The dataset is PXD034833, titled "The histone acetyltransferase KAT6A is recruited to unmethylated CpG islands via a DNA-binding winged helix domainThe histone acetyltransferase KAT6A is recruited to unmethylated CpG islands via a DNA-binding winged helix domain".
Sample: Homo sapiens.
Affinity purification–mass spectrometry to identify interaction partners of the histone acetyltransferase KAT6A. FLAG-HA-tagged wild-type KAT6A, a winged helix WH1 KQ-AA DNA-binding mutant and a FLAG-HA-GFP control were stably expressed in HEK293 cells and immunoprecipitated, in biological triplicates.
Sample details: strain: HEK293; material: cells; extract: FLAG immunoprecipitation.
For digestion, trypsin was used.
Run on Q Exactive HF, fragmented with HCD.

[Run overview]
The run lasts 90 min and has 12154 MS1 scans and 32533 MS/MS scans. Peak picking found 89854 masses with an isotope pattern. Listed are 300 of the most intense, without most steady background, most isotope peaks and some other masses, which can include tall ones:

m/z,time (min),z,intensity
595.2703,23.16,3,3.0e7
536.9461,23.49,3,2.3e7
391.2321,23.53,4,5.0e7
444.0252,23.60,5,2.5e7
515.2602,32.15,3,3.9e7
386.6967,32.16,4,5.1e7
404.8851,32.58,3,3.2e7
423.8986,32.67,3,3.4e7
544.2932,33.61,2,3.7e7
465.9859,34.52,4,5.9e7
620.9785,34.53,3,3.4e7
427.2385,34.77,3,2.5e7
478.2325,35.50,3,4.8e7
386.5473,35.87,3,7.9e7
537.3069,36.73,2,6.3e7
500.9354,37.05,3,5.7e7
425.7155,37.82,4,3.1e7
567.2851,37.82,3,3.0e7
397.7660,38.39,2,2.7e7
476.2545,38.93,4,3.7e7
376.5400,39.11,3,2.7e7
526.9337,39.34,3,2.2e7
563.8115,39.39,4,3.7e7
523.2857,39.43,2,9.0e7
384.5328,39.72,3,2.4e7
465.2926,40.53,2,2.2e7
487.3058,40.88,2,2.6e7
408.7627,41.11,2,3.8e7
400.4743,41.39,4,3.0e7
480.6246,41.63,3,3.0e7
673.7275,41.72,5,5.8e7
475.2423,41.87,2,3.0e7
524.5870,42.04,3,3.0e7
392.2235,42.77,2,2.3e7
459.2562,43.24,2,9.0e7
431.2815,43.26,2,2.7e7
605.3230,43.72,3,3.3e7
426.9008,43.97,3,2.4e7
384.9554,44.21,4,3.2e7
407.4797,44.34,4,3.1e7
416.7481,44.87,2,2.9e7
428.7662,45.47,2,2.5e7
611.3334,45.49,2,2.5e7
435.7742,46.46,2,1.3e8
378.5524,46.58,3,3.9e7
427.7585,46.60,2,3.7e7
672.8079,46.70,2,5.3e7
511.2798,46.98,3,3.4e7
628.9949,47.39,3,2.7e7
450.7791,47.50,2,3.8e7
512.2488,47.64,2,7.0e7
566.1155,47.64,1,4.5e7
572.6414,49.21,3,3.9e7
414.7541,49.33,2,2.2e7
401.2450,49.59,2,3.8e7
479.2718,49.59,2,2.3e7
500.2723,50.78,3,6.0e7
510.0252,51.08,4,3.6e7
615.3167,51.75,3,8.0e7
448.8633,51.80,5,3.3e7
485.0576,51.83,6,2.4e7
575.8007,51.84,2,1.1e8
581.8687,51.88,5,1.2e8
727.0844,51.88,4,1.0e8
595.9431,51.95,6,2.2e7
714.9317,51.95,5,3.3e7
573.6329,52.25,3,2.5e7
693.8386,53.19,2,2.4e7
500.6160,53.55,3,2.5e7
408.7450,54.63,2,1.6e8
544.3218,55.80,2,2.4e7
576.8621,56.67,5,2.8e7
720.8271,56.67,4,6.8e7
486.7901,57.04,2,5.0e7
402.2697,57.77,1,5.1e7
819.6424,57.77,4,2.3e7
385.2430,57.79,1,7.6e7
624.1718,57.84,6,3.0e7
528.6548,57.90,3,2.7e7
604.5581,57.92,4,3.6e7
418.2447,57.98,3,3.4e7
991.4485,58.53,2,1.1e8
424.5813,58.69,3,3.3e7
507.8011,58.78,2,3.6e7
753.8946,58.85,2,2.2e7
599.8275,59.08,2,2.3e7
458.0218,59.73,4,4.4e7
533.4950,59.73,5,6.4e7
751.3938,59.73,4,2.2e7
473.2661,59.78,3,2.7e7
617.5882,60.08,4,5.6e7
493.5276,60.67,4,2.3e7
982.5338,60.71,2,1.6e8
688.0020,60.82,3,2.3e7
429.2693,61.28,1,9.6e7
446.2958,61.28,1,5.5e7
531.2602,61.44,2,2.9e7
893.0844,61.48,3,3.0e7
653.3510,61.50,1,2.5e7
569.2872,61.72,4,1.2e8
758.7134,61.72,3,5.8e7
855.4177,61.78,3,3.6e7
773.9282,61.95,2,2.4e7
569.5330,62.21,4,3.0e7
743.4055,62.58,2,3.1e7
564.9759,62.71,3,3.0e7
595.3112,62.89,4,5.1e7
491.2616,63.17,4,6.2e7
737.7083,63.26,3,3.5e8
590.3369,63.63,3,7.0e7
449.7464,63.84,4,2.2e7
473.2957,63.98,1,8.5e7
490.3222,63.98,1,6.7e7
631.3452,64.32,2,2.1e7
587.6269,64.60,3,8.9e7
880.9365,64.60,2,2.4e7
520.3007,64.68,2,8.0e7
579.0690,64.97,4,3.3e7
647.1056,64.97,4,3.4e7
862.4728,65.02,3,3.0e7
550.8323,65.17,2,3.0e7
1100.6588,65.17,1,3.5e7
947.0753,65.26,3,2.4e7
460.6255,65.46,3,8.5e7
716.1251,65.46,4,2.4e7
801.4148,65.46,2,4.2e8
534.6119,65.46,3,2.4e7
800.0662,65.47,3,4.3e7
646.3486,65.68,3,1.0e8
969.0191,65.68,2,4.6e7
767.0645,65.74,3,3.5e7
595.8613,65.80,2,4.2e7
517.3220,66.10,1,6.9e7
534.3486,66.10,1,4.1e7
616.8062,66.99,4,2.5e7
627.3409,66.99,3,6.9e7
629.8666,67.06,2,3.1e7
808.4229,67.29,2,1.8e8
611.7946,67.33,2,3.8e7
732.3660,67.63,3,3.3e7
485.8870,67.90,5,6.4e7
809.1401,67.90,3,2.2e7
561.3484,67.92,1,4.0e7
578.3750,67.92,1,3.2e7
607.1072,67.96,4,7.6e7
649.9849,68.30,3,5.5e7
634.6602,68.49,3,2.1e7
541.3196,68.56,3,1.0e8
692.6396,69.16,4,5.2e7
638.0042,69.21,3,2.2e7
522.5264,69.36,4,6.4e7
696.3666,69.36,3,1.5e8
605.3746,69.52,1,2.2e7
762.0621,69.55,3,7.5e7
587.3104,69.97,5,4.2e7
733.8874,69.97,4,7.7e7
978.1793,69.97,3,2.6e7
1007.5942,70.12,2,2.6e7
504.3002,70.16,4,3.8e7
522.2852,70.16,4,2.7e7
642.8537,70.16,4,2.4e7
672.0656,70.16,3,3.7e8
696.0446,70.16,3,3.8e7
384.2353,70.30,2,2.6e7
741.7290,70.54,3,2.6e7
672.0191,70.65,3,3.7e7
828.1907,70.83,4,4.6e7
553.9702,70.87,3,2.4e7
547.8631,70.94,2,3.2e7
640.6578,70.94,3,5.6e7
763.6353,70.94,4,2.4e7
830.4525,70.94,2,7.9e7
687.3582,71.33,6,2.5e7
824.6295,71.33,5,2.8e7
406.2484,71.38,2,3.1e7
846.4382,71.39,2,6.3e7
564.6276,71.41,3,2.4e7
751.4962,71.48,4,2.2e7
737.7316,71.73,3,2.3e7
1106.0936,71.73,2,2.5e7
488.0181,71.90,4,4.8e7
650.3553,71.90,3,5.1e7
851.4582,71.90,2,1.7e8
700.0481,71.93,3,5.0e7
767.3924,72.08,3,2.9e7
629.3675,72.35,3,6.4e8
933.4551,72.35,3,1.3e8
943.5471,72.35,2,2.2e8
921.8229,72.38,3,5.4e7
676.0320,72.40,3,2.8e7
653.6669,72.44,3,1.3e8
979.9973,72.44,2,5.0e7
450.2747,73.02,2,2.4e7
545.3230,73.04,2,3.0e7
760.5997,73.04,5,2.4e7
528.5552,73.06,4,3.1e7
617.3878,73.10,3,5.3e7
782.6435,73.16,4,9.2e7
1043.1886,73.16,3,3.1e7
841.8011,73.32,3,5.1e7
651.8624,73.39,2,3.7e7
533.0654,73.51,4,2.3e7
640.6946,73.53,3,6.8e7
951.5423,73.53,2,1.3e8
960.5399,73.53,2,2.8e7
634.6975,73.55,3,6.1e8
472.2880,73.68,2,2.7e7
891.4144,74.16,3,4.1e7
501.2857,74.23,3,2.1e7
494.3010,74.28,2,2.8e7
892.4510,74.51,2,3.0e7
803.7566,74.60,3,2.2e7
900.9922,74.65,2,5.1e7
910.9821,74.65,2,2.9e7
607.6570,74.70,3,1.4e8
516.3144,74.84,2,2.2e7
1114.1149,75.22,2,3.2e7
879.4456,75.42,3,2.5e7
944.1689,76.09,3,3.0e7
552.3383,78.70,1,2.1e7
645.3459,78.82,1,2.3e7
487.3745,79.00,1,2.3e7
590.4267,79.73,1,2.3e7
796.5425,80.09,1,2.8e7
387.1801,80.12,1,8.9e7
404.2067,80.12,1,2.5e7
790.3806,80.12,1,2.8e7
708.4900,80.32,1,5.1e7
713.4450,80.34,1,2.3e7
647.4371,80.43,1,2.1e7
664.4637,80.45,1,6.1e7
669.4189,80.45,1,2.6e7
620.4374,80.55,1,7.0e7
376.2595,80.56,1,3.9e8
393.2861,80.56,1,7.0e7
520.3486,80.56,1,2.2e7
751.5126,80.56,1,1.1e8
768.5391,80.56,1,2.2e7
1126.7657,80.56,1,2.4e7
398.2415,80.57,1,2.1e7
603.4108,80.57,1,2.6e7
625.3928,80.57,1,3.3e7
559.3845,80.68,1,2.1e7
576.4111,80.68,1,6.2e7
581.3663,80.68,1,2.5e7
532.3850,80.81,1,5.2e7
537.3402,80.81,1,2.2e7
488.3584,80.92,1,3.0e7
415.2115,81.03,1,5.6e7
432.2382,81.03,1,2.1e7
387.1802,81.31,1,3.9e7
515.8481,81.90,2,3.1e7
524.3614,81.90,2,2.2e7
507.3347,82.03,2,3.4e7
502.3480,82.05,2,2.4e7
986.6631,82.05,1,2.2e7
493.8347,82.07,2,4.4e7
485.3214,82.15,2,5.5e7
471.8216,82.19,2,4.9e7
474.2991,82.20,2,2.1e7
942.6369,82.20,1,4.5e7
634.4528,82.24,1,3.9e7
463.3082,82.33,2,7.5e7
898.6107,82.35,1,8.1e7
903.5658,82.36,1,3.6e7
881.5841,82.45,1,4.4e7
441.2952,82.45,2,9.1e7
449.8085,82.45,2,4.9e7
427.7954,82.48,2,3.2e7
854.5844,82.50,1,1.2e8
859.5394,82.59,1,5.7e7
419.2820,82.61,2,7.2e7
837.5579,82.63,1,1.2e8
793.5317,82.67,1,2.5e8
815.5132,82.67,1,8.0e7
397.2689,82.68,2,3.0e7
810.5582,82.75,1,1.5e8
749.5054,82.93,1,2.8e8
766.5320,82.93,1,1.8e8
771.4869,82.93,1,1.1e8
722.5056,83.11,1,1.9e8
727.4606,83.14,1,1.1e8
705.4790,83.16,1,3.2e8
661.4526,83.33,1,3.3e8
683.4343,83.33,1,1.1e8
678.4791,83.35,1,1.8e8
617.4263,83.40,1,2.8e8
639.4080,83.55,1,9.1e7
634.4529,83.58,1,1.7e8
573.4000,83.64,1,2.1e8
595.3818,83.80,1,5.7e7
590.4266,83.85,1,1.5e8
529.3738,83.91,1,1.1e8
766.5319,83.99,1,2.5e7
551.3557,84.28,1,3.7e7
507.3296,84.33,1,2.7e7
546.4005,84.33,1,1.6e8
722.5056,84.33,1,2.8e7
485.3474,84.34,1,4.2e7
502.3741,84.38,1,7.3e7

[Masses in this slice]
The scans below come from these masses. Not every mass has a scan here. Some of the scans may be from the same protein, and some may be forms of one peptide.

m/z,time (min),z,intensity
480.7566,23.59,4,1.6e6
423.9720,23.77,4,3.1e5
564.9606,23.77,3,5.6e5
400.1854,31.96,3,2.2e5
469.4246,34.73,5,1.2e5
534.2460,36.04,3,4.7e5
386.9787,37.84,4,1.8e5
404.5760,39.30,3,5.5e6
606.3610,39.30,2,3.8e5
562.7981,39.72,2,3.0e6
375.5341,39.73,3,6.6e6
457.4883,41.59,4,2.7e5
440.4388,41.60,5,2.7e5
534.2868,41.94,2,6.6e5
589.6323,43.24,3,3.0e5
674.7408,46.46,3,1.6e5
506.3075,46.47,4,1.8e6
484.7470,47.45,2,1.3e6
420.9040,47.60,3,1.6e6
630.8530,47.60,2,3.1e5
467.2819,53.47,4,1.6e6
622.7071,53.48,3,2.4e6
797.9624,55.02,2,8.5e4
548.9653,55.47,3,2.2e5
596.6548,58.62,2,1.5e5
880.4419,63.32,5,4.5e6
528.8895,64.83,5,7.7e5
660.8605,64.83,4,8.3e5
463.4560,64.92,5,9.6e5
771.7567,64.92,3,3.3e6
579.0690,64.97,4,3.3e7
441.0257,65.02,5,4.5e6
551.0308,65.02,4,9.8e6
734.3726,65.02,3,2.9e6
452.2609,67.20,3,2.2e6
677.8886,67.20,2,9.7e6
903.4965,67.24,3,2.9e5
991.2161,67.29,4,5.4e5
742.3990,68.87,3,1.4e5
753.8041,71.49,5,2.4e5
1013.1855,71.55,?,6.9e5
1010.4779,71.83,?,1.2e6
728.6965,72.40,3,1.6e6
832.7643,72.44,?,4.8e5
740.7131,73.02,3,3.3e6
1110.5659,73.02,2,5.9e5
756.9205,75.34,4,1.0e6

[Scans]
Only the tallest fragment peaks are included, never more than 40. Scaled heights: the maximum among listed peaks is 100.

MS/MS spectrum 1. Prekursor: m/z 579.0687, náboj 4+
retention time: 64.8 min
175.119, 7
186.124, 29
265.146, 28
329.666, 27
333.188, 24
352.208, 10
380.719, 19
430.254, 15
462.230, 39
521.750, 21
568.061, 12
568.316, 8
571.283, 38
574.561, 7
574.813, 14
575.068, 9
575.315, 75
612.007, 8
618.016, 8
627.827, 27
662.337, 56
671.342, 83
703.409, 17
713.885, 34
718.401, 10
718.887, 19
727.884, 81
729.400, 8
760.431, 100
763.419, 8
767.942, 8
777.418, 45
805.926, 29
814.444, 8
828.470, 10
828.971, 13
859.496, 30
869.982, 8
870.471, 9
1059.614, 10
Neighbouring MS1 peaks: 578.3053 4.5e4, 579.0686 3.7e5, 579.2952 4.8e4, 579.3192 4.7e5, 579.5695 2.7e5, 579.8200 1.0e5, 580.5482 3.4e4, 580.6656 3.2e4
Top candidate: TRRDEPTGEVLSLVGKLEGTR (firm, 99%)
Protein: U5 small nuclear ribonucleoprotein 200 kDa helicase (SNRNP200, O75643)
What each peak is:
175.119: y1
186.124: internal GK
265.146: b4^2
329.666: b5^2
333.188: y3
352.208: y6^2
380.719: y7^2
430.254: y8^2
462.230: y4
521.750: b9^2
571.283: b10^2
574.561: p-18^4
574.813: p-17^4
575.068: p-17^4 M+1
575.315: y5
618.016: b17^3
627.827: b11^2
662.337: b12-18^2
671.342: b12^2
703.409: y6
727.884: b13^2
760.431: y7
777.418: b14^2
805.926: b15^2
828.470: y16^2
828.971: y16^2 M+1
859.496: y8
869.982: b16^2
1059.614: y10

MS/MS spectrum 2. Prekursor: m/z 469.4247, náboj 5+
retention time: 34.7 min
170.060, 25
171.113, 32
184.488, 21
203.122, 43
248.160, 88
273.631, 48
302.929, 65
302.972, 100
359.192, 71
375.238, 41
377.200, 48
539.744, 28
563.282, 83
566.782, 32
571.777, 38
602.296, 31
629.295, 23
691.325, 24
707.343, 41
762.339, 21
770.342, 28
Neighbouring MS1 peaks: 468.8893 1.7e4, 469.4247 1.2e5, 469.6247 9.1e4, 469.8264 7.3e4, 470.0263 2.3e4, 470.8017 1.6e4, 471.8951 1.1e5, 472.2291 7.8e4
Top candidate: AVQNSSRHDGKEVDEGAWETK (tentative, 60%)
Protein: Protein LYRIC (MTDH, Q86UE4), if the peptide is right
What each peak is:
171.113: b2
248.160: y2
273.631: y4-17^2
359.192: y3-18
377.200: y3
563.282: y4

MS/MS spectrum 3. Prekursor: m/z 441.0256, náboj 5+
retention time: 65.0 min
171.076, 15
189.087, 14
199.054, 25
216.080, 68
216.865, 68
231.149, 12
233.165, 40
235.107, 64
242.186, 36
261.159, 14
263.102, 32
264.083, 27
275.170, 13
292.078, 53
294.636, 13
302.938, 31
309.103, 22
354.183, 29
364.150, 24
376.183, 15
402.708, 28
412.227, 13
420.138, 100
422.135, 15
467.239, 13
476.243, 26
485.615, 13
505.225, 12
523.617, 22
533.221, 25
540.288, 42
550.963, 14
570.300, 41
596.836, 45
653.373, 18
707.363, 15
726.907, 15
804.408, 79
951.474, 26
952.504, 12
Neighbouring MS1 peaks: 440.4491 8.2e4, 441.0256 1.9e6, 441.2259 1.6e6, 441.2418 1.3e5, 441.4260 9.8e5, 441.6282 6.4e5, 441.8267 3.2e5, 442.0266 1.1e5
Top candidate: C[Carbamidomethyl]MQLTDFILKFPHSAHQK (firm, 99%)
Protein: Large ribosomal subunit protein eL14 (RPL14, P50914)
What each peak is:
233.165: internal FI-28
235.107: internal DF-28
242.186: internal LK
261.159: internal FI
263.102: internal DF
264.083: a2
275.170: y2
292.078: b2
354.183: y6^2
364.150: internal TDF
376.183: internal DFI
402.708: y7^2
412.227: y3
420.138: b3
467.239: y8-18^2
476.243: y8^2
505.225: a4
533.221: b4
540.288: y9^2
570.300: y5
596.836: y10^2
653.373: y11^2
707.363: y6
726.907: y12^2
804.408: y7
951.474: y8

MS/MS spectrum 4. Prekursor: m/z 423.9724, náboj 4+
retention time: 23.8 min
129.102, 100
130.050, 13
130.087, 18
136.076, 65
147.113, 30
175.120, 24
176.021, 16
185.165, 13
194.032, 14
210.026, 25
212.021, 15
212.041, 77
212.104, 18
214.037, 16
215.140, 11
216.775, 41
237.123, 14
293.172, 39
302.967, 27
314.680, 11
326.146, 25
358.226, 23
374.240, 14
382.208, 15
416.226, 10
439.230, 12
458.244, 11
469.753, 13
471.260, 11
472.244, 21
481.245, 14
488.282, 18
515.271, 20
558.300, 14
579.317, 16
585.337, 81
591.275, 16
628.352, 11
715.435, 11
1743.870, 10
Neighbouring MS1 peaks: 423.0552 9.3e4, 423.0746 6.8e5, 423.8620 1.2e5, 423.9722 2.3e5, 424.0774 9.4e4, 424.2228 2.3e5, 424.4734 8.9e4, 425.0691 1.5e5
Top candidate: RNKQTYSTEPNNLK (good, 90%)
Protein: Large ribosomal subunit protein eL28 (RPL28, P46779)
What each peak is:
129.102: y1-18
130.087: y1-17
136.076: imm Y
147.113: y1
293.172: y5^2
314.680: b5^2
326.146: internal PNN
374.240: y3
439.230: internal PNNL
471.260: y4-17
481.245: b8-18^2
488.282: y4
585.337: y5
628.352: b5

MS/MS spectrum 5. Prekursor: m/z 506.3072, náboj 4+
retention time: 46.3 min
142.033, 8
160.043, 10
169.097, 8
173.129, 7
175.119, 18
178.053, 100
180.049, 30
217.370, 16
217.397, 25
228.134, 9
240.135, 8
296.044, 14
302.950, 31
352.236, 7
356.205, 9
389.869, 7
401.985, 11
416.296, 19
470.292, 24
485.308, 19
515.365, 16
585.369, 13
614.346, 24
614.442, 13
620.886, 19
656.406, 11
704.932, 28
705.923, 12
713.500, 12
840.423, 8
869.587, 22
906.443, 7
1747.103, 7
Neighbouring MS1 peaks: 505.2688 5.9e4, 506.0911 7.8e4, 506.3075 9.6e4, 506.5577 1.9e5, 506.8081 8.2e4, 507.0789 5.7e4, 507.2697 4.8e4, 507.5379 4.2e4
Top candidate: KTVGVEPAADGKGVVVVIKR (firm, 99%)
Protein: Large ribosomal subunit protein eL28 (RPL28, P46779)
What each peak is:
169.097: internal PA
175.119: y1
240.135: internal PAA
352.236: y10^3
356.205: b7^2
416.296: y3
470.292: y14^3
485.308: b5
515.365: y4
585.369: y11^2
614.346: b6
614.442: y5
620.886: y12^2
656.406: y13^2
704.932: y14^2
713.500: y6
869.587: y8

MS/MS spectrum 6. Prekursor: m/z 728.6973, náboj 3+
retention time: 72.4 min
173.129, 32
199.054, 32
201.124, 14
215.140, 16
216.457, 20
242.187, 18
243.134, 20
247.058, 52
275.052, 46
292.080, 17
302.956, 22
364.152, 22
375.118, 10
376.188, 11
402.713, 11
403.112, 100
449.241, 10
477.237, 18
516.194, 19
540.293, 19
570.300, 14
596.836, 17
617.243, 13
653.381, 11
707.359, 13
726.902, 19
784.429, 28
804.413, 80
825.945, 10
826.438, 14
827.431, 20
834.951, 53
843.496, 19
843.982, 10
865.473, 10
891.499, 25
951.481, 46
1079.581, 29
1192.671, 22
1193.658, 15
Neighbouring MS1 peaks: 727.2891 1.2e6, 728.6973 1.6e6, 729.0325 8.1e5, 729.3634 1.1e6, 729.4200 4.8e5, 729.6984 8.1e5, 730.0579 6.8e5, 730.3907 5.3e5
Relative to scan 3, this peptide measures about 17.02 Da lighter. The peaks in common include scan 3's y6, y7, y7^2, y8, y9^2, y10^2, y11^2 and y12^2. Moved by the same mass: that scan's b3 to 403.112, b4 to 516.194.
Top candidate: C[Carbamidomethyl]MQ[Ammonia-loss]LTDFILKFPHSAHQK (fair, 75%)
Protein: Large ribosomal subunit protein eL14 (RPL14, P50914), if the peptide is right
What each peak is:
215.140: internal LT
242.187: internal LK
292.080: b2
364.152: internal TDF
375.118: a3
376.188: internal DFI
402.713: y7^2
403.112: b3
477.237: internal LTDF
516.194: b4
540.293: y9^2
570.300: y5
596.836: y10^2
617.243: b5
653.381: y11^2
707.359: y6
726.902: y12^2
784.429: y13^2
804.413: y7
825.945: y14-18^2
826.438: y14-17^2
834.951: y14^2
891.499: y15^2
951.481: y8
1079.581: y9
1192.671: y10

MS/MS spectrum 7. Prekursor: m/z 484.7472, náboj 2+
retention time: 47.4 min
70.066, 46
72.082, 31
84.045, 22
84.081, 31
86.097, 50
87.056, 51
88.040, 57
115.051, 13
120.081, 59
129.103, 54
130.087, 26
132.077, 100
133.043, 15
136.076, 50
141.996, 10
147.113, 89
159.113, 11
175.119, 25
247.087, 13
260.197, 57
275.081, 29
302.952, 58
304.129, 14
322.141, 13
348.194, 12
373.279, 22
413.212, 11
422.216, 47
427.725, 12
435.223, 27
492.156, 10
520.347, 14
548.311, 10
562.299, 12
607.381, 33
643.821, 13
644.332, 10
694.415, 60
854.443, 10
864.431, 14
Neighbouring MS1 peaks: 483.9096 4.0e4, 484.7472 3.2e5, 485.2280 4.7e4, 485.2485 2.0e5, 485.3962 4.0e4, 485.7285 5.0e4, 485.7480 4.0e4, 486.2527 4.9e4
Top candidate: NC[Carbamidomethyl]SSFLIK (firm, 99%)
Protein: Large ribosomal subunit protein eL28 (RPL28, P46779)
What each peak is:
84.081: imm K-17
86.097: imm L/I
87.056: a1
120.081: imm F
129.103: y1-18
130.087: y1-17
133.043: imm C(cam)
147.113: y1
247.087: a2
260.197: y2
275.081: b2
304.129: internal SSF-18
322.141: internal SSF
348.194: internal SFL
373.279: y3
427.725: y7^2
435.223: internal SSFL
520.347: y4
607.381: y5
694.415: y6
854.443: y7

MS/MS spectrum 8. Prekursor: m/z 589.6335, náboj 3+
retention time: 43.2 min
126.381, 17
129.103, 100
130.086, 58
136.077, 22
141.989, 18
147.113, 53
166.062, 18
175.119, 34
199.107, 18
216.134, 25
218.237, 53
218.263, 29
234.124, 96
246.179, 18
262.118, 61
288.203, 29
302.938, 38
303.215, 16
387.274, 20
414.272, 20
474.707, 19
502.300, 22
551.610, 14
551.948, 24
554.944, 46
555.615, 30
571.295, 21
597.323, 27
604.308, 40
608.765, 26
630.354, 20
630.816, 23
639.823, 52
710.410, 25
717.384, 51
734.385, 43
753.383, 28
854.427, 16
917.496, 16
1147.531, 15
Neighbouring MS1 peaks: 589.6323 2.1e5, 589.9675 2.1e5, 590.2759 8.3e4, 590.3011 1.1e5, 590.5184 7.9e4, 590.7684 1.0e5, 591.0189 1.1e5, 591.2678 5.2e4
Top candidate: NFNIHSSISHESPAVK (firm, 99%)
Protein: Cell division cycle 7-related protein kinase (CDC7, O00311)
What each peak is:
129.103: y1-18
130.086: y1-17
147.113: y1
234.124: a2
246.179: y2
262.118: b2
414.272: y4
571.295: y11^2
630.354: y6
630.816: y12-18^2
639.823: y12^2
753.383: y14^2
854.427: y8

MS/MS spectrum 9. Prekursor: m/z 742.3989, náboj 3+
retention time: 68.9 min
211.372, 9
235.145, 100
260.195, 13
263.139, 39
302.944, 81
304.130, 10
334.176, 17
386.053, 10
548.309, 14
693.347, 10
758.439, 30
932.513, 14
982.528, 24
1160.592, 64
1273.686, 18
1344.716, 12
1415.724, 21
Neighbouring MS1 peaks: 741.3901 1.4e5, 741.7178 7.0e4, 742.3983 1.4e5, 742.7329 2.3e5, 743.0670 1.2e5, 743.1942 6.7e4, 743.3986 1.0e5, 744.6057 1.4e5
Top candidate: YVASYLLAALGGNSSPSAKDIK (good, 90%)
Protein: Large ribosomal subunit protein P2 (RPLP2, P05387)
What each peak is:
235.145: a2
260.195: y2
263.139: b2
334.176: b3
758.439: y7
932.513: y9
1160.592: y12
1273.686: y13
1344.716: y14

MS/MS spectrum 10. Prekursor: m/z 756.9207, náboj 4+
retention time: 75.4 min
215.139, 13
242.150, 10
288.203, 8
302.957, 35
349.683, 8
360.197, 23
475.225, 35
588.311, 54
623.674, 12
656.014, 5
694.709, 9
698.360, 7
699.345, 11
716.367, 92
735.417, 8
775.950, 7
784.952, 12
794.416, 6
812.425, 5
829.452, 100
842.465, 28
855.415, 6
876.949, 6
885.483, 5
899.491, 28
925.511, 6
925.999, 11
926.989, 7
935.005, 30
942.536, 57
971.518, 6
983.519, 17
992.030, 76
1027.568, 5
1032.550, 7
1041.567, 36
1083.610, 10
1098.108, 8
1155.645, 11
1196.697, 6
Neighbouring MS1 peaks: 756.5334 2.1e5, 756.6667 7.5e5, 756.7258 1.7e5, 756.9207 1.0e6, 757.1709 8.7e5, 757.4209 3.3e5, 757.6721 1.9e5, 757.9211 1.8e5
Top candidate: no peptide assigned

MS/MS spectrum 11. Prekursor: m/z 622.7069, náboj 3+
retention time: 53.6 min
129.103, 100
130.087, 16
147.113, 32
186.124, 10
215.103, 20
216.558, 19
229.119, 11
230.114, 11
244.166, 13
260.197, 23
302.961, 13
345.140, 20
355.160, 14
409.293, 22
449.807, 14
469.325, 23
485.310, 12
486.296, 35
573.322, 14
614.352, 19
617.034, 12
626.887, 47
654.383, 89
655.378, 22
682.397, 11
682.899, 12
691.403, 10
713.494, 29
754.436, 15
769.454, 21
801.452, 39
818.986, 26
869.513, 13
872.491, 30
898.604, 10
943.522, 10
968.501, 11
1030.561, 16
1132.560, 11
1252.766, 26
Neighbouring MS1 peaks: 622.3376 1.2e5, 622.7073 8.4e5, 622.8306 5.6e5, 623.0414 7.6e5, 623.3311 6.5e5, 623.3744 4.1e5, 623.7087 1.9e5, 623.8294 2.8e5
Relative to scan 5, this peptide measures about 156.10 Da lighter. Recurring here: that scan's b5 and b6. Moved by the same mass, divided by the ion's charge: scan 5's y3 to 260.197 (y2 here), y8 to 713.494 (y7 here), y14^2 to 626.887 (y13^2 here).
Top candidate: KTVGVEPAADGKGVVVVIK (firm, 99%)
Protein: Large ribosomal subunit protein eL28 (RPL28, P46779)
What each peak is:
129.103: y1-18
130.087: y1-17
147.113: y1
260.197: y2
355.160: internal PAAD
449.807: y9^2
485.310: b5
614.352: b6
617.034: p-17^3
626.887: y13^2
682.397: y14-18^2
682.899: y14-17^2
691.403: y14^2
713.494: y7
754.436: b16^2
769.454: y16^2
818.986: y17^2
869.513: y18^2
898.604: y9
968.501: b10
1252.766: y13

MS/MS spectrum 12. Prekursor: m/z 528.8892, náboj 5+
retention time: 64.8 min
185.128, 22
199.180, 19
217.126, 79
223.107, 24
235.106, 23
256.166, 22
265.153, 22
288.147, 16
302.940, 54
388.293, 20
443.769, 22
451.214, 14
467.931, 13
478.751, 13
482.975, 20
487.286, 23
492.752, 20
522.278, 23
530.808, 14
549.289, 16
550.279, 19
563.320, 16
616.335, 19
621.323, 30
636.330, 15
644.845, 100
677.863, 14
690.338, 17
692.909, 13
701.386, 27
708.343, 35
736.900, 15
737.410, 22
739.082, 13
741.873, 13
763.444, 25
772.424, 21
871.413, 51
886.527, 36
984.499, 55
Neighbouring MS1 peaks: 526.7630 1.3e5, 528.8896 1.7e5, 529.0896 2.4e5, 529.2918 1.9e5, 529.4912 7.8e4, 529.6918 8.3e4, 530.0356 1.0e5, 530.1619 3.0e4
Top candidate: MRYVASYLLAALGGNSSPSAKDIKK (firm, 99%)
Protein: Large ribosomal subunit protein P2 (RPLP2, P05387)
What each peak is:
185.128: internal LA
256.166: internal LAA
288.147: b2
388.293: y3
443.769: y8^2
451.214: b3
467.931: y14^3
487.286: y9^2
492.752: b8^2
530.808: y10^2
549.289: b9^2
550.279: b4
616.335: y12^2
621.323: b5
636.330: y13-17^2
644.845: y13^2
690.338: b6-18
701.386: y14^2
708.343: b6
736.900: y15^2
772.424: y16^2
871.413: b7
886.527: y8
984.499: b8

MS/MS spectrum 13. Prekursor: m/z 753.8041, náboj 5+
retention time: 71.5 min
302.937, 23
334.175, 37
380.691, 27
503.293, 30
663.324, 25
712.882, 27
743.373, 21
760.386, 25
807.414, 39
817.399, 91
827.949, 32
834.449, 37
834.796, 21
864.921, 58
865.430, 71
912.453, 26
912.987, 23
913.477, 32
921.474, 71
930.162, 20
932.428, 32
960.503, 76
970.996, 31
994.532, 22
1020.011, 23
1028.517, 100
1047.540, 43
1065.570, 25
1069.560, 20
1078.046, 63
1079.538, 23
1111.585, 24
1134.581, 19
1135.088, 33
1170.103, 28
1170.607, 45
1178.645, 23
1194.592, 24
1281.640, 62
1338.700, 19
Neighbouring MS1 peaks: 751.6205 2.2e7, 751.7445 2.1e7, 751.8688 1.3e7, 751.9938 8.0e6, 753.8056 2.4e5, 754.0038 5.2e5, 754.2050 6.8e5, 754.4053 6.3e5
Top candidate: VAYVSFGPHAGKLVAIVDVIDQNRALVDGPC[Carbamidomethyl]TQVR (good, 90%)
Protein: Large ribosomal subunit protein eL14 (RPL14, P50914)
What each peak is:
334.175: b3
380.691: y6^2
503.293: y4
663.324: y5
743.373: y13^2
760.386: y6
807.414: y14^2
817.399: y7
864.921: y15^2
912.453: y16-18^2
912.987: b18^2
921.474: y16^2
932.428: y8
970.996: y17^2
1020.011: y18-17^2
1028.517: y18^2
1078.046: y19^2
1111.585: y31^3
1134.581: y20^2
1135.088: y20^2 M+1
1170.103: y21^2
1170.607: y21^2 M+1

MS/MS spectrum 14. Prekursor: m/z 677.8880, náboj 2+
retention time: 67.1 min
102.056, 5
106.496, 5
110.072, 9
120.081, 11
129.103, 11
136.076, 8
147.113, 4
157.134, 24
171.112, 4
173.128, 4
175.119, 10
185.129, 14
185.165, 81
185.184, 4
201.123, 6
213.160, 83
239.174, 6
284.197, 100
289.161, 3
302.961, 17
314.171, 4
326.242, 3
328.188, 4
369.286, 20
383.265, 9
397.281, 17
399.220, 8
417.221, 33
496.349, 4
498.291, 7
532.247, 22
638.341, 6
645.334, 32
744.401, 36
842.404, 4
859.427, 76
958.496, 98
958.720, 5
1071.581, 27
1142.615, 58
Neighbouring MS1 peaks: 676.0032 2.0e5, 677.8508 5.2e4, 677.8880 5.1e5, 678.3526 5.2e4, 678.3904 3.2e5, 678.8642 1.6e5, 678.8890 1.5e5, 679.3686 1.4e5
Top candidate: LVAIVDVIDQNR (firm, 99%)
Protein: Large ribosomal subunit protein eL14 (RPL14, P50914)
What each peak is:
157.134: internal AI-28
171.112: internal VA
175.119: y1
185.129: internal AI
185.165: a2
213.160: b2
284.197: b3
289.161: y2
314.171: internal VDV
328.188: internal IVD
369.286: a4
383.265: internal VAIV
397.281: b4
417.221: y3
496.349: b5
532.247: y4
645.334: y5
744.401: y6
842.404: y7-17
859.427: y7
958.496: y8
1071.581: y9
1142.615: y10

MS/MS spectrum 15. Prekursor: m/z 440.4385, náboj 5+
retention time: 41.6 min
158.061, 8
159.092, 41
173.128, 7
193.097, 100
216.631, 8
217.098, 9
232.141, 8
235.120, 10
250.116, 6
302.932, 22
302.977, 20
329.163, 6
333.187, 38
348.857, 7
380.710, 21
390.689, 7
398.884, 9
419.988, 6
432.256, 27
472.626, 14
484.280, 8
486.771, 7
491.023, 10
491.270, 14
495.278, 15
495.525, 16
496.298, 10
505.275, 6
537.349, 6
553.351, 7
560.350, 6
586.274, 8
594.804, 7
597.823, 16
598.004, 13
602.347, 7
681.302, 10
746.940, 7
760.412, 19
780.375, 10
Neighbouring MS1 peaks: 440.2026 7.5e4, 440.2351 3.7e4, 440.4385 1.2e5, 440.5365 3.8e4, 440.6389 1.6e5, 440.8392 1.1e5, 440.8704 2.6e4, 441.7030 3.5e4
Top candidate: GYWGNKIGKPHTVPCKVTGR (good, 90%)
Protein: Small ribosomal subunit protein uS5 (RPS2, P15880)
What each peak is:
159.092: imm W
193.097: a2
216.631: y4^2
232.141: y2
235.120: internal PH
329.163: internal PCK
333.187: y3
380.710: y7^2
398.884: y11^3
432.256: y4
560.350: y5
597.823: y11^2
598.004: y17^3
760.412: y7

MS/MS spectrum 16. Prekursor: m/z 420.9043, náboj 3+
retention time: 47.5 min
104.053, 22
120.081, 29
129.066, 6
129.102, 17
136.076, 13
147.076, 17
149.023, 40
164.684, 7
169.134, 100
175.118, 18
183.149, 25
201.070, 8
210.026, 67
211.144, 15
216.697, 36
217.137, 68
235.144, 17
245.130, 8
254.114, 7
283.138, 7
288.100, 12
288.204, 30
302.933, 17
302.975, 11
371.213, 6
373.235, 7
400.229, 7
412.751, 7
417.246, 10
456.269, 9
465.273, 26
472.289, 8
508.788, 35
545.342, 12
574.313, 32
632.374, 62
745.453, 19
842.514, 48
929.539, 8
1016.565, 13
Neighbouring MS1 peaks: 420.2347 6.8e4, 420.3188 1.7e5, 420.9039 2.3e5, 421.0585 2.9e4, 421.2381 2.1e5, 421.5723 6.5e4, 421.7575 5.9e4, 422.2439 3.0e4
Top candidate: IMSSPLSKELR (firm, 99%)
Protein: Large ribosomal subunit protein uL24 (RPL26, P61254) (or a close relative)
What each peak is:
104.053: imm M
175.118: y1
183.149: internal PL-28
211.144: internal PL
217.137: a2
245.130: b2
288.204: y2
373.235: y6^2
412.751: y7-18^2
417.246: y3
456.269: y8-18^2
465.273: y8^2
508.788: y9^2
545.342: y4
574.313: y10^2
632.374: y5
745.453: y6
842.514: y7
929.539: y8
1016.565: y9

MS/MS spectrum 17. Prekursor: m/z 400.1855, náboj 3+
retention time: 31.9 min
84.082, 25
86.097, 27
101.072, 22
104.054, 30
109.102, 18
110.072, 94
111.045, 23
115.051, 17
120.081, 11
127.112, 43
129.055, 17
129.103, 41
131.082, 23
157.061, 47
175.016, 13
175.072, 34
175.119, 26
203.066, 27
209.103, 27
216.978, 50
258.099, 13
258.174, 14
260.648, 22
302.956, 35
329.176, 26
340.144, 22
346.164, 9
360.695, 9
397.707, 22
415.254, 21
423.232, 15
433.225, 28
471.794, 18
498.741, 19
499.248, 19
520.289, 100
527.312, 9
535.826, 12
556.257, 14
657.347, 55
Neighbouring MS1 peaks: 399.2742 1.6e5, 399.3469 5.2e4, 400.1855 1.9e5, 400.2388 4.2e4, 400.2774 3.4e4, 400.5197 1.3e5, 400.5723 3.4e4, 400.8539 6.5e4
Top candidate: SDMAHHPTFR (firm, 99%)
Protein: Lethal(3)malignant brain tumor-like protein 2 (L3MBTL2, Q969R5)
What each peak is:
104.054: imm M
110.072: imm H
120.081: imm F
175.072: a2
175.119: y1
203.066: b2
209.103: internal AH
260.648: y4^2
329.176: y5^2
340.144: internal MAH
346.164: internal AHH
397.707: y6^2
423.232: y3
433.225: y7^2
498.741: y8^2
520.289: y4
556.257: y9^2
657.347: y5

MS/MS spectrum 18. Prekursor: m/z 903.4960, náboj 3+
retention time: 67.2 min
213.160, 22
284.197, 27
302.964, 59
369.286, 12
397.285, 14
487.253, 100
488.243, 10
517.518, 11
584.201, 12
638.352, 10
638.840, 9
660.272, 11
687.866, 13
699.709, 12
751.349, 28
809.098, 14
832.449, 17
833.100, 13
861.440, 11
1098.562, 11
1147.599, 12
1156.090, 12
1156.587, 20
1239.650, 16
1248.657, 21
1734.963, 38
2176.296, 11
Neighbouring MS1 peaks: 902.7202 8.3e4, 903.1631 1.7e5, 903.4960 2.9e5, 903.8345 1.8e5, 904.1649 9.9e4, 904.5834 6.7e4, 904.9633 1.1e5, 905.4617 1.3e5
Top candidate: LVAIVDVIDQNRALVDGPC[Carbamidomethyl]TQVRR as its M+1 isotope (tentative, 55%)
Protein: Large ribosomal subunit protein eL14 (RPL14, P50914), if the peptide is right
What each peak is:
213.160: b2
284.197: b3
369.286: a4
397.285: b4
487.253: y8^2
1147.599: y20-17^2
1156.090: y20^2
1156.587: y20^2 M+1
1239.650: y22-17^2
1734.963: b16

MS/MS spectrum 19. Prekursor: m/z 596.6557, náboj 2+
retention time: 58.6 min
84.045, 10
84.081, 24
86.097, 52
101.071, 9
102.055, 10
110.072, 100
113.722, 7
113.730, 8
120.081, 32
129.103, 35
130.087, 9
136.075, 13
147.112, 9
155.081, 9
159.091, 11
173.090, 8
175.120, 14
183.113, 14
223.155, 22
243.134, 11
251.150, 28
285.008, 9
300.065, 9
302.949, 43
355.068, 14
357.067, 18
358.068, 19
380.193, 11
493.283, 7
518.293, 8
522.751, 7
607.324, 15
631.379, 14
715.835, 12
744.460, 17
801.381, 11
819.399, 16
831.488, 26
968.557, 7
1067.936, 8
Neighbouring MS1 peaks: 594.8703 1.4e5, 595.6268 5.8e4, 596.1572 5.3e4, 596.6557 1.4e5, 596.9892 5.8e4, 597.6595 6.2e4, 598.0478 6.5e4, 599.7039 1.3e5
Top candidate: none found
Some peaks fit a peptide that may have been co-isolated: HLEINPDHSIIETLR [z=3] - y1 175.120, b2 251.150, b3 380.193, y4 518.293, b5 607.324, y5 631.379, y6 744.460, b7 819.399, y7 831.488, y8 968.557

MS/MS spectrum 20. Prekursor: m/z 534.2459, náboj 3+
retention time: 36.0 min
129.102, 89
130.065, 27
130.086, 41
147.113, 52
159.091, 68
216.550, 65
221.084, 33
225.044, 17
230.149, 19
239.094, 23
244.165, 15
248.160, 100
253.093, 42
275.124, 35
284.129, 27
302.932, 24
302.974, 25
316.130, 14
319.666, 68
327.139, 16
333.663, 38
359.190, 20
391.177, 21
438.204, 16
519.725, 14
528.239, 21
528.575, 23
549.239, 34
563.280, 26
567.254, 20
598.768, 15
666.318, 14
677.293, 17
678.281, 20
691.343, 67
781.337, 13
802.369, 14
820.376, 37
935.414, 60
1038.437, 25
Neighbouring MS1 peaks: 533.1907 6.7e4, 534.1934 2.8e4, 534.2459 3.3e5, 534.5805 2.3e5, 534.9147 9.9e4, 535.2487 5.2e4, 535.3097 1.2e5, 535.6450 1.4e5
Top candidate: HDGKEVDEGAWETK (firm, 99%)
Protein: Protein LYRIC (MTDH, Q86UE4)
What each peak is:
129.102: y1-18
130.086: y1-17
147.113: y1
159.091: imm W
230.149: y2-18
248.160: y2
253.093: b2
275.124: b5-18^2
284.129: b5^2
316.130: internal WE
333.663: b6^2
359.190: y3-18
391.177: b7^2
438.204: b4
519.725: b10^2
528.239: p-18^3
528.575: p-17^3
549.239: b5-18
563.280: y4
567.254: b5
666.318: b6
677.293: b12^2
691.343: y6
781.337: b7
802.369: y7-18
820.376: y7
935.414: y8
1038.437: b10

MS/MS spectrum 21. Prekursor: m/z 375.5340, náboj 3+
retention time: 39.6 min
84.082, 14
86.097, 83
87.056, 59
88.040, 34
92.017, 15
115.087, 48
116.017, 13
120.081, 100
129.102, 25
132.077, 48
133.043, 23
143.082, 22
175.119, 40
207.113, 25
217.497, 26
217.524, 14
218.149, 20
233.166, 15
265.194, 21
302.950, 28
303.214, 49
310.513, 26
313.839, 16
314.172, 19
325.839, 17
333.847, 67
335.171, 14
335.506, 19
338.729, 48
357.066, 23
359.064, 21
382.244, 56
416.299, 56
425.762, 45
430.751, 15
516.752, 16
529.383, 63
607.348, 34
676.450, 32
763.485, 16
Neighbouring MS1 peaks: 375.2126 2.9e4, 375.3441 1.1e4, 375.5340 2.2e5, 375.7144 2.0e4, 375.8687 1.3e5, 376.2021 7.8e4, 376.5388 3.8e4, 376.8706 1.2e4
Relative to scan 7, this peptide measures about 156.10 Da heavier. Shifted by that mass: that scan's y1 to 303.214 (y2 here), y2 to 416.299 (y3 here), y3 to 529.383 (y4 here), y4 to 676.450 (y5 here), y5 to 763.485 (y6 here).
Top candidate: NC[Carbamidomethyl]SSFLIKR (firm, 99%)
Protein: Large ribosomal subunit protein eL28 (RPL28, P46779)
What each peak is:
84.082: imm K-17
86.097: imm L/I
87.056: a1
120.081: imm F
133.043: imm C(cam)
175.119: y1
265.194: y4^2
303.214: y2
338.729: y5^2
382.244: y6^2
416.299: y3
425.762: y7^2
529.383: y4
676.450: y5
763.485: y6

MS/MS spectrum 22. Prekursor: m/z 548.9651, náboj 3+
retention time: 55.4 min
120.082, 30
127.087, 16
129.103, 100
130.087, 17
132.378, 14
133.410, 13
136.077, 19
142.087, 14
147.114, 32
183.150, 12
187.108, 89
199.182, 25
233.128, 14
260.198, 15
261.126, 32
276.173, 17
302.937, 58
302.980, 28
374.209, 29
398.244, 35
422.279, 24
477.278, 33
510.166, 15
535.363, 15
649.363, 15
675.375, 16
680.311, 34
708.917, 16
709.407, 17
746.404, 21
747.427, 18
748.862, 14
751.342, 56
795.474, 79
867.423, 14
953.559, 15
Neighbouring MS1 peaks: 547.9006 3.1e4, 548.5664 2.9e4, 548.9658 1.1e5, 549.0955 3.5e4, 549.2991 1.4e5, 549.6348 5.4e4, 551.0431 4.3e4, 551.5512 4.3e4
Top candidate: KIYC[Carbamidomethyl]DAVPYLFKK (firm, 99%)
Protein: Lethal(3)malignant brain tumor-like protein 2 (L3MBTL2, Q969R5)
What each peak is:
120.082: imm F
129.103: y1-18
130.087: y1-17
136.077: imm Y
147.114: y1
374.209: internal PYL
398.244: y6^2
422.279: y3
510.166: internal YC[Carbamidomethyl]DA
535.363: y4
680.311: b5
751.342: b6
795.474: y6

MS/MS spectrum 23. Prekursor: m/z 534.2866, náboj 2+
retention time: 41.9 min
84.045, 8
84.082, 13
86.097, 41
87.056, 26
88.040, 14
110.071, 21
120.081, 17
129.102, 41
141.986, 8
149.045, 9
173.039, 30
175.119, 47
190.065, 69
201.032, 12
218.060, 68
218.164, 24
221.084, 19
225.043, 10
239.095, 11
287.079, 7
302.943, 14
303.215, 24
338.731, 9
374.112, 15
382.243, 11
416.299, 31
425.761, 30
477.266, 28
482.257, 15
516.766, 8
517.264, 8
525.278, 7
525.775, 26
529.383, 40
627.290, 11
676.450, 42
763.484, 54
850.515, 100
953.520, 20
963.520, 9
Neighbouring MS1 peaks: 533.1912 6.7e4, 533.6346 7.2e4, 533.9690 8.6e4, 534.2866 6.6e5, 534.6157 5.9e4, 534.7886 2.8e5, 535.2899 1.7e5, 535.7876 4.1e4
Relative to scan 21, the neutral mass is about 57.02 Da lighter. The peaks in common include that scan's y2, y3, y4, y5, y5^2, y6, y6^2 and y7^2.
Top candidate: NCSSFLIKR (firm, 99%)
Protein: Large ribosomal subunit protein eL28 (RPL28, P46779)
What each peak is:
84.082: imm K-17
86.097: imm L/I
87.056: a1
120.081: imm F
175.119: y1
190.065: a2
201.032: b2-17
218.060: b2
287.079: b3-18
303.215: y2
338.731: y5^2
374.112: b4-18
382.243: y6^2
416.299: y3
425.761: y7^2
477.266: y8^2
525.278: p-18^2
525.775: p-17^2
529.383: y4
676.450: y5
763.484: y6
850.515: y7
953.520: y8

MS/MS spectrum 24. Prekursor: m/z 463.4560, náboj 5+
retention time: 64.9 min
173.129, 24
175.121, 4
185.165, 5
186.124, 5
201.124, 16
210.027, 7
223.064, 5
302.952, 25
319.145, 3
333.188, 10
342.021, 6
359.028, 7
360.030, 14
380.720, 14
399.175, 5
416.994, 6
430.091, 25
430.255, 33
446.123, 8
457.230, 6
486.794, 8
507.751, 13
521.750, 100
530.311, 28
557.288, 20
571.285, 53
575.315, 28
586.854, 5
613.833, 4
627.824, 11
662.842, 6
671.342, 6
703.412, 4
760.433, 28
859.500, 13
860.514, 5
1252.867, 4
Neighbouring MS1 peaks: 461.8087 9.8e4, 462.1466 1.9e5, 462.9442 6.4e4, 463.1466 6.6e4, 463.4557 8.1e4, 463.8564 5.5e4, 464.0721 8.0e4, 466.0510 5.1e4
The same neutral mass as scan 1, in a different charge state and at about the same time. Shared peaks include scan 1's y1, y3, y5, y6, y7, y7^2, y8 and y8^2.
Top candidate: TRRDEPTGEVLSLVGKLEGTR (firm, 99%)
Protein: U5 small nuclear ribonucleoprotein 200 kDa helicase (SNRNP200, O75643)
What each peak is:
173.129: internal LS-28
175.121: y1
186.124: internal GK
201.124: internal LS
333.188: y3
380.720: y7^2
430.255: y8^2
457.230: b8^2
486.794: y9^2
521.750: b9^2
530.311: y10^2
571.285: b10^2
575.315: y5
586.854: y11^2
627.824: b11^2
671.342: b12^2
703.412: y6
760.433: y7
859.500: y8

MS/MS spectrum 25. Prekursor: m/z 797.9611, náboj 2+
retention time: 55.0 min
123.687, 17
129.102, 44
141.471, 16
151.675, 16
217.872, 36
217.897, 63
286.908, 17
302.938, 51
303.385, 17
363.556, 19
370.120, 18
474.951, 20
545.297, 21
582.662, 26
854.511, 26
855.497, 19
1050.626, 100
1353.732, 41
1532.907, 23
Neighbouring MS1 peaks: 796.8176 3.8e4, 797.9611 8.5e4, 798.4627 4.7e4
Top candidate: KISSEPVPGEIIAVR (tentative, 60%)
Protein: Lethal(3)malignant brain tumor-like protein 2 (L3MBTL2, Q969R5), if the peptide is right
What each peak is:
545.297: b5
854.511: y8
1050.626: y10
1353.732: y13

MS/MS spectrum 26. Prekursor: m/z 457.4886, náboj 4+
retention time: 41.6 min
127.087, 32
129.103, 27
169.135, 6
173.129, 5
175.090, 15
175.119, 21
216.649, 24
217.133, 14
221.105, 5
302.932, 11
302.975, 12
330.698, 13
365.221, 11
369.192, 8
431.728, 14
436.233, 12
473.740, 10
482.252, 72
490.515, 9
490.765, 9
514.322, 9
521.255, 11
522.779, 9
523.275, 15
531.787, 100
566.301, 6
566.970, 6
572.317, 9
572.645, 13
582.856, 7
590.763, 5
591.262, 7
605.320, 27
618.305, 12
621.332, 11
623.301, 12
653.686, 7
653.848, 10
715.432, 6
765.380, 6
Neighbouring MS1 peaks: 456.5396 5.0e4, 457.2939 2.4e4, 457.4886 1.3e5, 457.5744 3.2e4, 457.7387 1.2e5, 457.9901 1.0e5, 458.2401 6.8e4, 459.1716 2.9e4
Top candidate: MKFNPFVTSDRSKNR (firm, 99%)
Protein: Large ribosomal subunit protein uL24 (RPL26, P61254) (or a close relative)
What each peak is:
175.119: y1
330.698: y5^2
431.728: y7^2
436.233: y11^3
473.740: y8-17^2
482.252: y8^2
521.255: b4
522.779: y9-18^2
523.275: y13^3
531.787: y9^2
605.320: y10^2
618.305: b5
653.848: y11^2
765.380: b6

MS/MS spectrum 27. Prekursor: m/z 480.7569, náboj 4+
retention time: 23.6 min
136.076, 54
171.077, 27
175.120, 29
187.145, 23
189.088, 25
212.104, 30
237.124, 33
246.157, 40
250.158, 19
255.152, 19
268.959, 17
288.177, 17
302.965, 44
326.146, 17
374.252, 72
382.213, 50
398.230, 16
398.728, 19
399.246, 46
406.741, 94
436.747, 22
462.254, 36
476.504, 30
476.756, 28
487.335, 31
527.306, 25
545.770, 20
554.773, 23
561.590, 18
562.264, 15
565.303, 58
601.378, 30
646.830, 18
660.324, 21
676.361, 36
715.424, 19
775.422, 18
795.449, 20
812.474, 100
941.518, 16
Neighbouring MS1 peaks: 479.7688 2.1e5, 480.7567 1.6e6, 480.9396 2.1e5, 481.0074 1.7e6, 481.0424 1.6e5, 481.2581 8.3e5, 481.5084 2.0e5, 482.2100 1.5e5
Compared with scan 4, this peptide measures about 227.14 Da heavier. Shifted by that mass, divided by the ion's charge: scan 4's y1 to 374.252 (y3 here), y3 to 601.378 (y5 here), y4 to 715.424 (y6 here), y5 to 812.474 (y7 here), y5^2 to 406.741 (y7^2 here).
Top candidate: RNKQTYSTEPNNLKAR (firm, 99%)
Protein: Large ribosomal subunit protein eL28 (RPL28, P46779)
What each peak is:
136.076: imm Y
171.077: internal ST-18
175.120: y1
189.088: internal ST
212.104: internal PN
246.157: y2
255.152: b4-18^2
326.146: internal PNN
374.252: y3
398.230: y7-17^2
399.246: b3
406.741: y7^2
462.254: y8-18^2
476.504: p-17^4
476.756: p-17^4 M+1
487.335: y4
527.306: b4
545.770: b9-18^2
554.773: b9^2
565.303: y10^2
601.378: y5
646.830: y11^2
660.324: b11^2
715.424: y6
795.449: y7-17
812.474: y7
941.518: y8

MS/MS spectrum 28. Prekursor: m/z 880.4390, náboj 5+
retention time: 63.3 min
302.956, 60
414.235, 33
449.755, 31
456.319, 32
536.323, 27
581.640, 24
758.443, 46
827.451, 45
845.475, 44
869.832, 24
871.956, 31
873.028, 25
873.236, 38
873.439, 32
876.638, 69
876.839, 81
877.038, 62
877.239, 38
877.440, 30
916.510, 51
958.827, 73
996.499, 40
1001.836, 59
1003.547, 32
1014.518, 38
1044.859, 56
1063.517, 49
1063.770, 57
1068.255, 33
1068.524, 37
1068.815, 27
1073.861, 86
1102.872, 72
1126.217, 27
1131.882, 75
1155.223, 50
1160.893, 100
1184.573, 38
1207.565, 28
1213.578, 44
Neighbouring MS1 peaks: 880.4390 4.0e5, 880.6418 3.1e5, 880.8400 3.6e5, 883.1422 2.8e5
Top candidate: unassigned

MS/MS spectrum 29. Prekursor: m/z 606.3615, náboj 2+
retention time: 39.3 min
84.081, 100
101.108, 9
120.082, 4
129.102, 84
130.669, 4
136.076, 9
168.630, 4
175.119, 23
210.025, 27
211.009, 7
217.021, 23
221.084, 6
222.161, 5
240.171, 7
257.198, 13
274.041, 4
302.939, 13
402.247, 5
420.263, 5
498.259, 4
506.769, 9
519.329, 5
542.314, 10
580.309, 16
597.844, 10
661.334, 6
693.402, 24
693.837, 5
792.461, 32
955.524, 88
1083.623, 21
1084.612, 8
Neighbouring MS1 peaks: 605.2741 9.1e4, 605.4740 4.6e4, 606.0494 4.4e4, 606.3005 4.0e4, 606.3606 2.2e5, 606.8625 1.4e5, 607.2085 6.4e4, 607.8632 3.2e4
Top candidate: KKYVIYIER (firm, 99%)
Protein: Large ribosomal subunit protein uL24 (RPL26, P61254) (or a close relative)
What each peak is:
84.081: imm K-17
101.108: a1
136.076: imm Y
175.119: y1
240.171: b2-17
257.198: b2
402.247: b3-18
420.263: b3
519.329: b4
542.314: y8^2
580.309: y4
597.844: p-17^2
792.461: y6
955.524: y7
1083.623: y8

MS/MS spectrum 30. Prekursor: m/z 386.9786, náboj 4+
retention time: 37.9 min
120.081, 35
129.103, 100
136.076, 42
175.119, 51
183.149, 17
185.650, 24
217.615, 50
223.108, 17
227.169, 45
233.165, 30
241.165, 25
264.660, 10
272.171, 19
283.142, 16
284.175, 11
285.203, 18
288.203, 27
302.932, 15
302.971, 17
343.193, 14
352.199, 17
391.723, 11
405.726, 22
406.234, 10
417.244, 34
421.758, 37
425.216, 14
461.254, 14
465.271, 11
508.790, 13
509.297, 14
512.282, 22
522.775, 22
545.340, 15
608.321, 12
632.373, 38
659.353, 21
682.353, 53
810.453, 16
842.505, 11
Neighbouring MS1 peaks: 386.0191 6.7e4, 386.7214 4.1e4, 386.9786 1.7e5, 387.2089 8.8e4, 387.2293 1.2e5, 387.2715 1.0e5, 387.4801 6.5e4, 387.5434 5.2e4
Relative to scan 16, this peptide measures about 284.19 Da heavier. Shared peaks include that scan's y1, y2, y3, y4, y5, y7, y8^2 and y9^2.
Top candidate: RKIMSSPLSKELR (firm, 99%)
Protein: Large ribosomal subunit protein uL24 (RPL26, P61254) (or a close relative)
What each peak is:
175.119: y1
264.660: y4-17^2
285.203: b2
288.203: y2
343.193: b6-18^2
352.199: b6^2
391.723: b7-18^2
417.244: y3
421.758: y7^2
465.271: y8^2
508.790: y9^2
509.297: y9^2 M+1
545.340: y4
632.373: y5
842.505: y7

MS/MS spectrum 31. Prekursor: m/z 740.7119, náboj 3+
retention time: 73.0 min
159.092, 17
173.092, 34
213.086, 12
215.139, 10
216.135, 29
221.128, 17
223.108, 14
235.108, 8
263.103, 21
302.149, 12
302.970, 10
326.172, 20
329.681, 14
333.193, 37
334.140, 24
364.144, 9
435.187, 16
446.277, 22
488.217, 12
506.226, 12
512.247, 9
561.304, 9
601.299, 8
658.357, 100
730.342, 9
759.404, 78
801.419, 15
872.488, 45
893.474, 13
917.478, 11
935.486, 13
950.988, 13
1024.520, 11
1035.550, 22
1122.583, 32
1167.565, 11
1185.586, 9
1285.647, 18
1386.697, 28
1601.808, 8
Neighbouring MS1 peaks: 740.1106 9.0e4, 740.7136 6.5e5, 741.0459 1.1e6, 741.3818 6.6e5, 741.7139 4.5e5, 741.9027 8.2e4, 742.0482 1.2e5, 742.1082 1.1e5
Top candidate: ATFDAISKTYSYLTPDLWK (firm, 99%)
Protein: Small ribosomal subunit protein uS5 (RPS2, P15880)
What each peak is:
159.092: imm W
173.092: b2
213.086: internal PD
215.139: internal LT
216.135: internal SK
235.108: internal FD-28
263.103: internal FD
302.149: b3-18
326.172: internal PDL
329.681: y5^2
333.193: y2
334.140: internal FDA
435.187: b4
446.277: y3
488.217: b5-18
506.226: b5
512.247: internal PDLW
561.304: y4
601.299: b6-18
658.357: y5
759.404: y6
801.419: y13^2
872.488: y7
893.474: y15^2
917.478: b9-18
935.486: b9
950.988: y16^2
1024.520: y17^2
1035.550: y8
1122.583: y9
1167.565: b11-18
1185.586: b11
1285.647: y10
1386.697: y11
1601.808: y13

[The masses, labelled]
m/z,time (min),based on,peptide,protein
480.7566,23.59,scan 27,RNKQTYSTEPNNLKAR,RPL28
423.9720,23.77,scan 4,RNKQTYSTEPNNLK,RPL28
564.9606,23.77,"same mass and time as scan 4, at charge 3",RNKQTYSTEPNNLK,RPL28
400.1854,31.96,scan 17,SDMAHHPTFR,L3MBTL2
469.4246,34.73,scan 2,AVQNSSRHDGKEVDEGAWETK (uncertain),"MTDH, if the peptide is right"
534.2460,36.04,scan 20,HDGKEVDEGAWETK,MTDH
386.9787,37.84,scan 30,RKIMSSPLSKELR,RPL26 (or a close relative)
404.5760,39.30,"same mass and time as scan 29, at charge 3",KKYVIYIER,RPL26 (or a close relative)
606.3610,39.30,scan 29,KKYVIYIER,RPL26 (or a close relative)
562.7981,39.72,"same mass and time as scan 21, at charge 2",NC[Carbamidomethyl]SSFLIKR,RPL28
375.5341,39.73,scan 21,NC[Carbamidomethyl]SSFLIKR,RPL28
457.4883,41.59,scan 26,MKFNPFVTSDRSKNR,RPL26 (or a close relative)
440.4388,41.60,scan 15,GYWGNKIGKPHTVPCKVTGR,RPS2
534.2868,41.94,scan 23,NCSSFLIKR,RPL28
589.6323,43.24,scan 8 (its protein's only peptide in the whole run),NFNIHSSISHESPAVK,CDC7 (rests on one peptide)
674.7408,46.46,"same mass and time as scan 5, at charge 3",KTVGVEPAADGKGVVVVIKR,RPL28
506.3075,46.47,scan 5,KTVGVEPAADGKGVVVVIKR,RPL28
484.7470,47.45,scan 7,NC[Carbamidomethyl]SSFLIK,RPL28
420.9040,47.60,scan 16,IMSSPLSKELR,RPL26 (or a close relative)
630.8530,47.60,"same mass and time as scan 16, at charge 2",IMSSPLSKELR,RPL26 (or a close relative)
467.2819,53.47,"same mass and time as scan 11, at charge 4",KTVGVEPAADGKGVVVVIK,RPL28
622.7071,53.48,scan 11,KTVGVEPAADGKGVVVVIK,RPL28
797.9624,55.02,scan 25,KISSEPVPGEIIAVR (uncertain),"L3MBTL2, if the peptide is right"
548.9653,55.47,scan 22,KIYC[Carbamidomethyl]DAVPYLFKK,L3MBTL2
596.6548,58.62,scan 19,unlabelled,-
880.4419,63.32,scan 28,unlabelled,-
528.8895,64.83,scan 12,MRYVASYLLAALGGNSSPSAKDIKK,RPLP2
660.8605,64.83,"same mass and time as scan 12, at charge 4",MRYVASYLLAALGGNSSPSAKDIKK,RPLP2
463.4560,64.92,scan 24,TRRDEPTGEVLSLVGKLEGTR,SNRNP200
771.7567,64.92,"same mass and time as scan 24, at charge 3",TRRDEPTGEVLSLVGKLEGTR,SNRNP200
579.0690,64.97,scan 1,TRRDEPTGEVLSLVGKLEGTR,SNRNP200
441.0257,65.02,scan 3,C[Carbamidomethyl]MQLTDFILKFPHSAHQK,RPL14
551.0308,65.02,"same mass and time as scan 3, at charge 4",C[Carbamidomethyl]MQLTDFILKFPHSAHQK,RPL14
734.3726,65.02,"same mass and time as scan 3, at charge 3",C[Carbamidomethyl]MQLTDFILKFPHSAHQK,RPL14
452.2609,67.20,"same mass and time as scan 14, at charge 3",LVAIVDVIDQNR,RPL14
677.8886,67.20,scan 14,LVAIVDVIDQNR,RPL14
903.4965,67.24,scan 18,LVAIVDVIDQNRALVDGPC[Carbamidomethyl]TQVRR as its M+1 isotope (uncertain),"RPL14, if the peptide is right"
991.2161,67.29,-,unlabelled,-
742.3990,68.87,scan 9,YVASYLLAALGGNSSPSAKDIK,RPLP2
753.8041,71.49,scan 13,VAYVSFGPHAGKLVAIVDVIDQNRALVDGPC[Carbamidomethyl]TQVR,RPL14
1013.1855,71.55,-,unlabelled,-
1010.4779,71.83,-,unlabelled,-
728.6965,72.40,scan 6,C[Carbamidomethyl]MQ[Ammonia-loss]LTDFILKFPHSAHQK (uncertain),"RPL14, if the peptide is right"
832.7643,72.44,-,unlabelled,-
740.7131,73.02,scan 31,ATFDAISKTYSYLTPDLWK,RPS2
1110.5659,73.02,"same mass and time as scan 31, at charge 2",ATFDAISKTYSYLTPDLWK,RPS2
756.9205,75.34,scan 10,unlabelled,-

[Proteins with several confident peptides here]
- Scans 3, 13 and 14: 3 peptides of Large ribosomal subunit protein eL14 (RPL14, P50914). These scans cover residues 12-46 and 54-71 of its 215 residues. Scans 6 and 18 may belong here too.
- Scans 4, 5, 7, 11, 21, 23 and 27: 6 peptides of Large ribosomal subunit protein eL28 (RPL28, P46779). These scans cover residues 12-35 and 47-66 of its 137 residues.
- Scans 9 and 12: 2 peptides of Large ribosomal subunit protein P2 (RPLP2, P05387). These scans cover residues 1-25 of its 115 residues.
- Scans 15 and 31: 2 peptides of Small ribosomal subunit protein uS5 (RPS2, P15880). These scans cover residues 168-187 and 239-257 of its 293 residues.
- Scans 16, 26, 29 and 30: 4 peptides of Large ribosomal subunit protein uL24 (RPL26, P61254). These scans cover residues 1-15, 27-39 and 76-84 of its 145 residues. Each could also come from a close relative.
- Scans 17 and 22: 2 peptides of Lethal(3)malignant brain tumor-like protein 2 (L3MBTL2, Q969R5). These scans cover residues 395-417 of its 705 residues. Scan 25 may belong here too.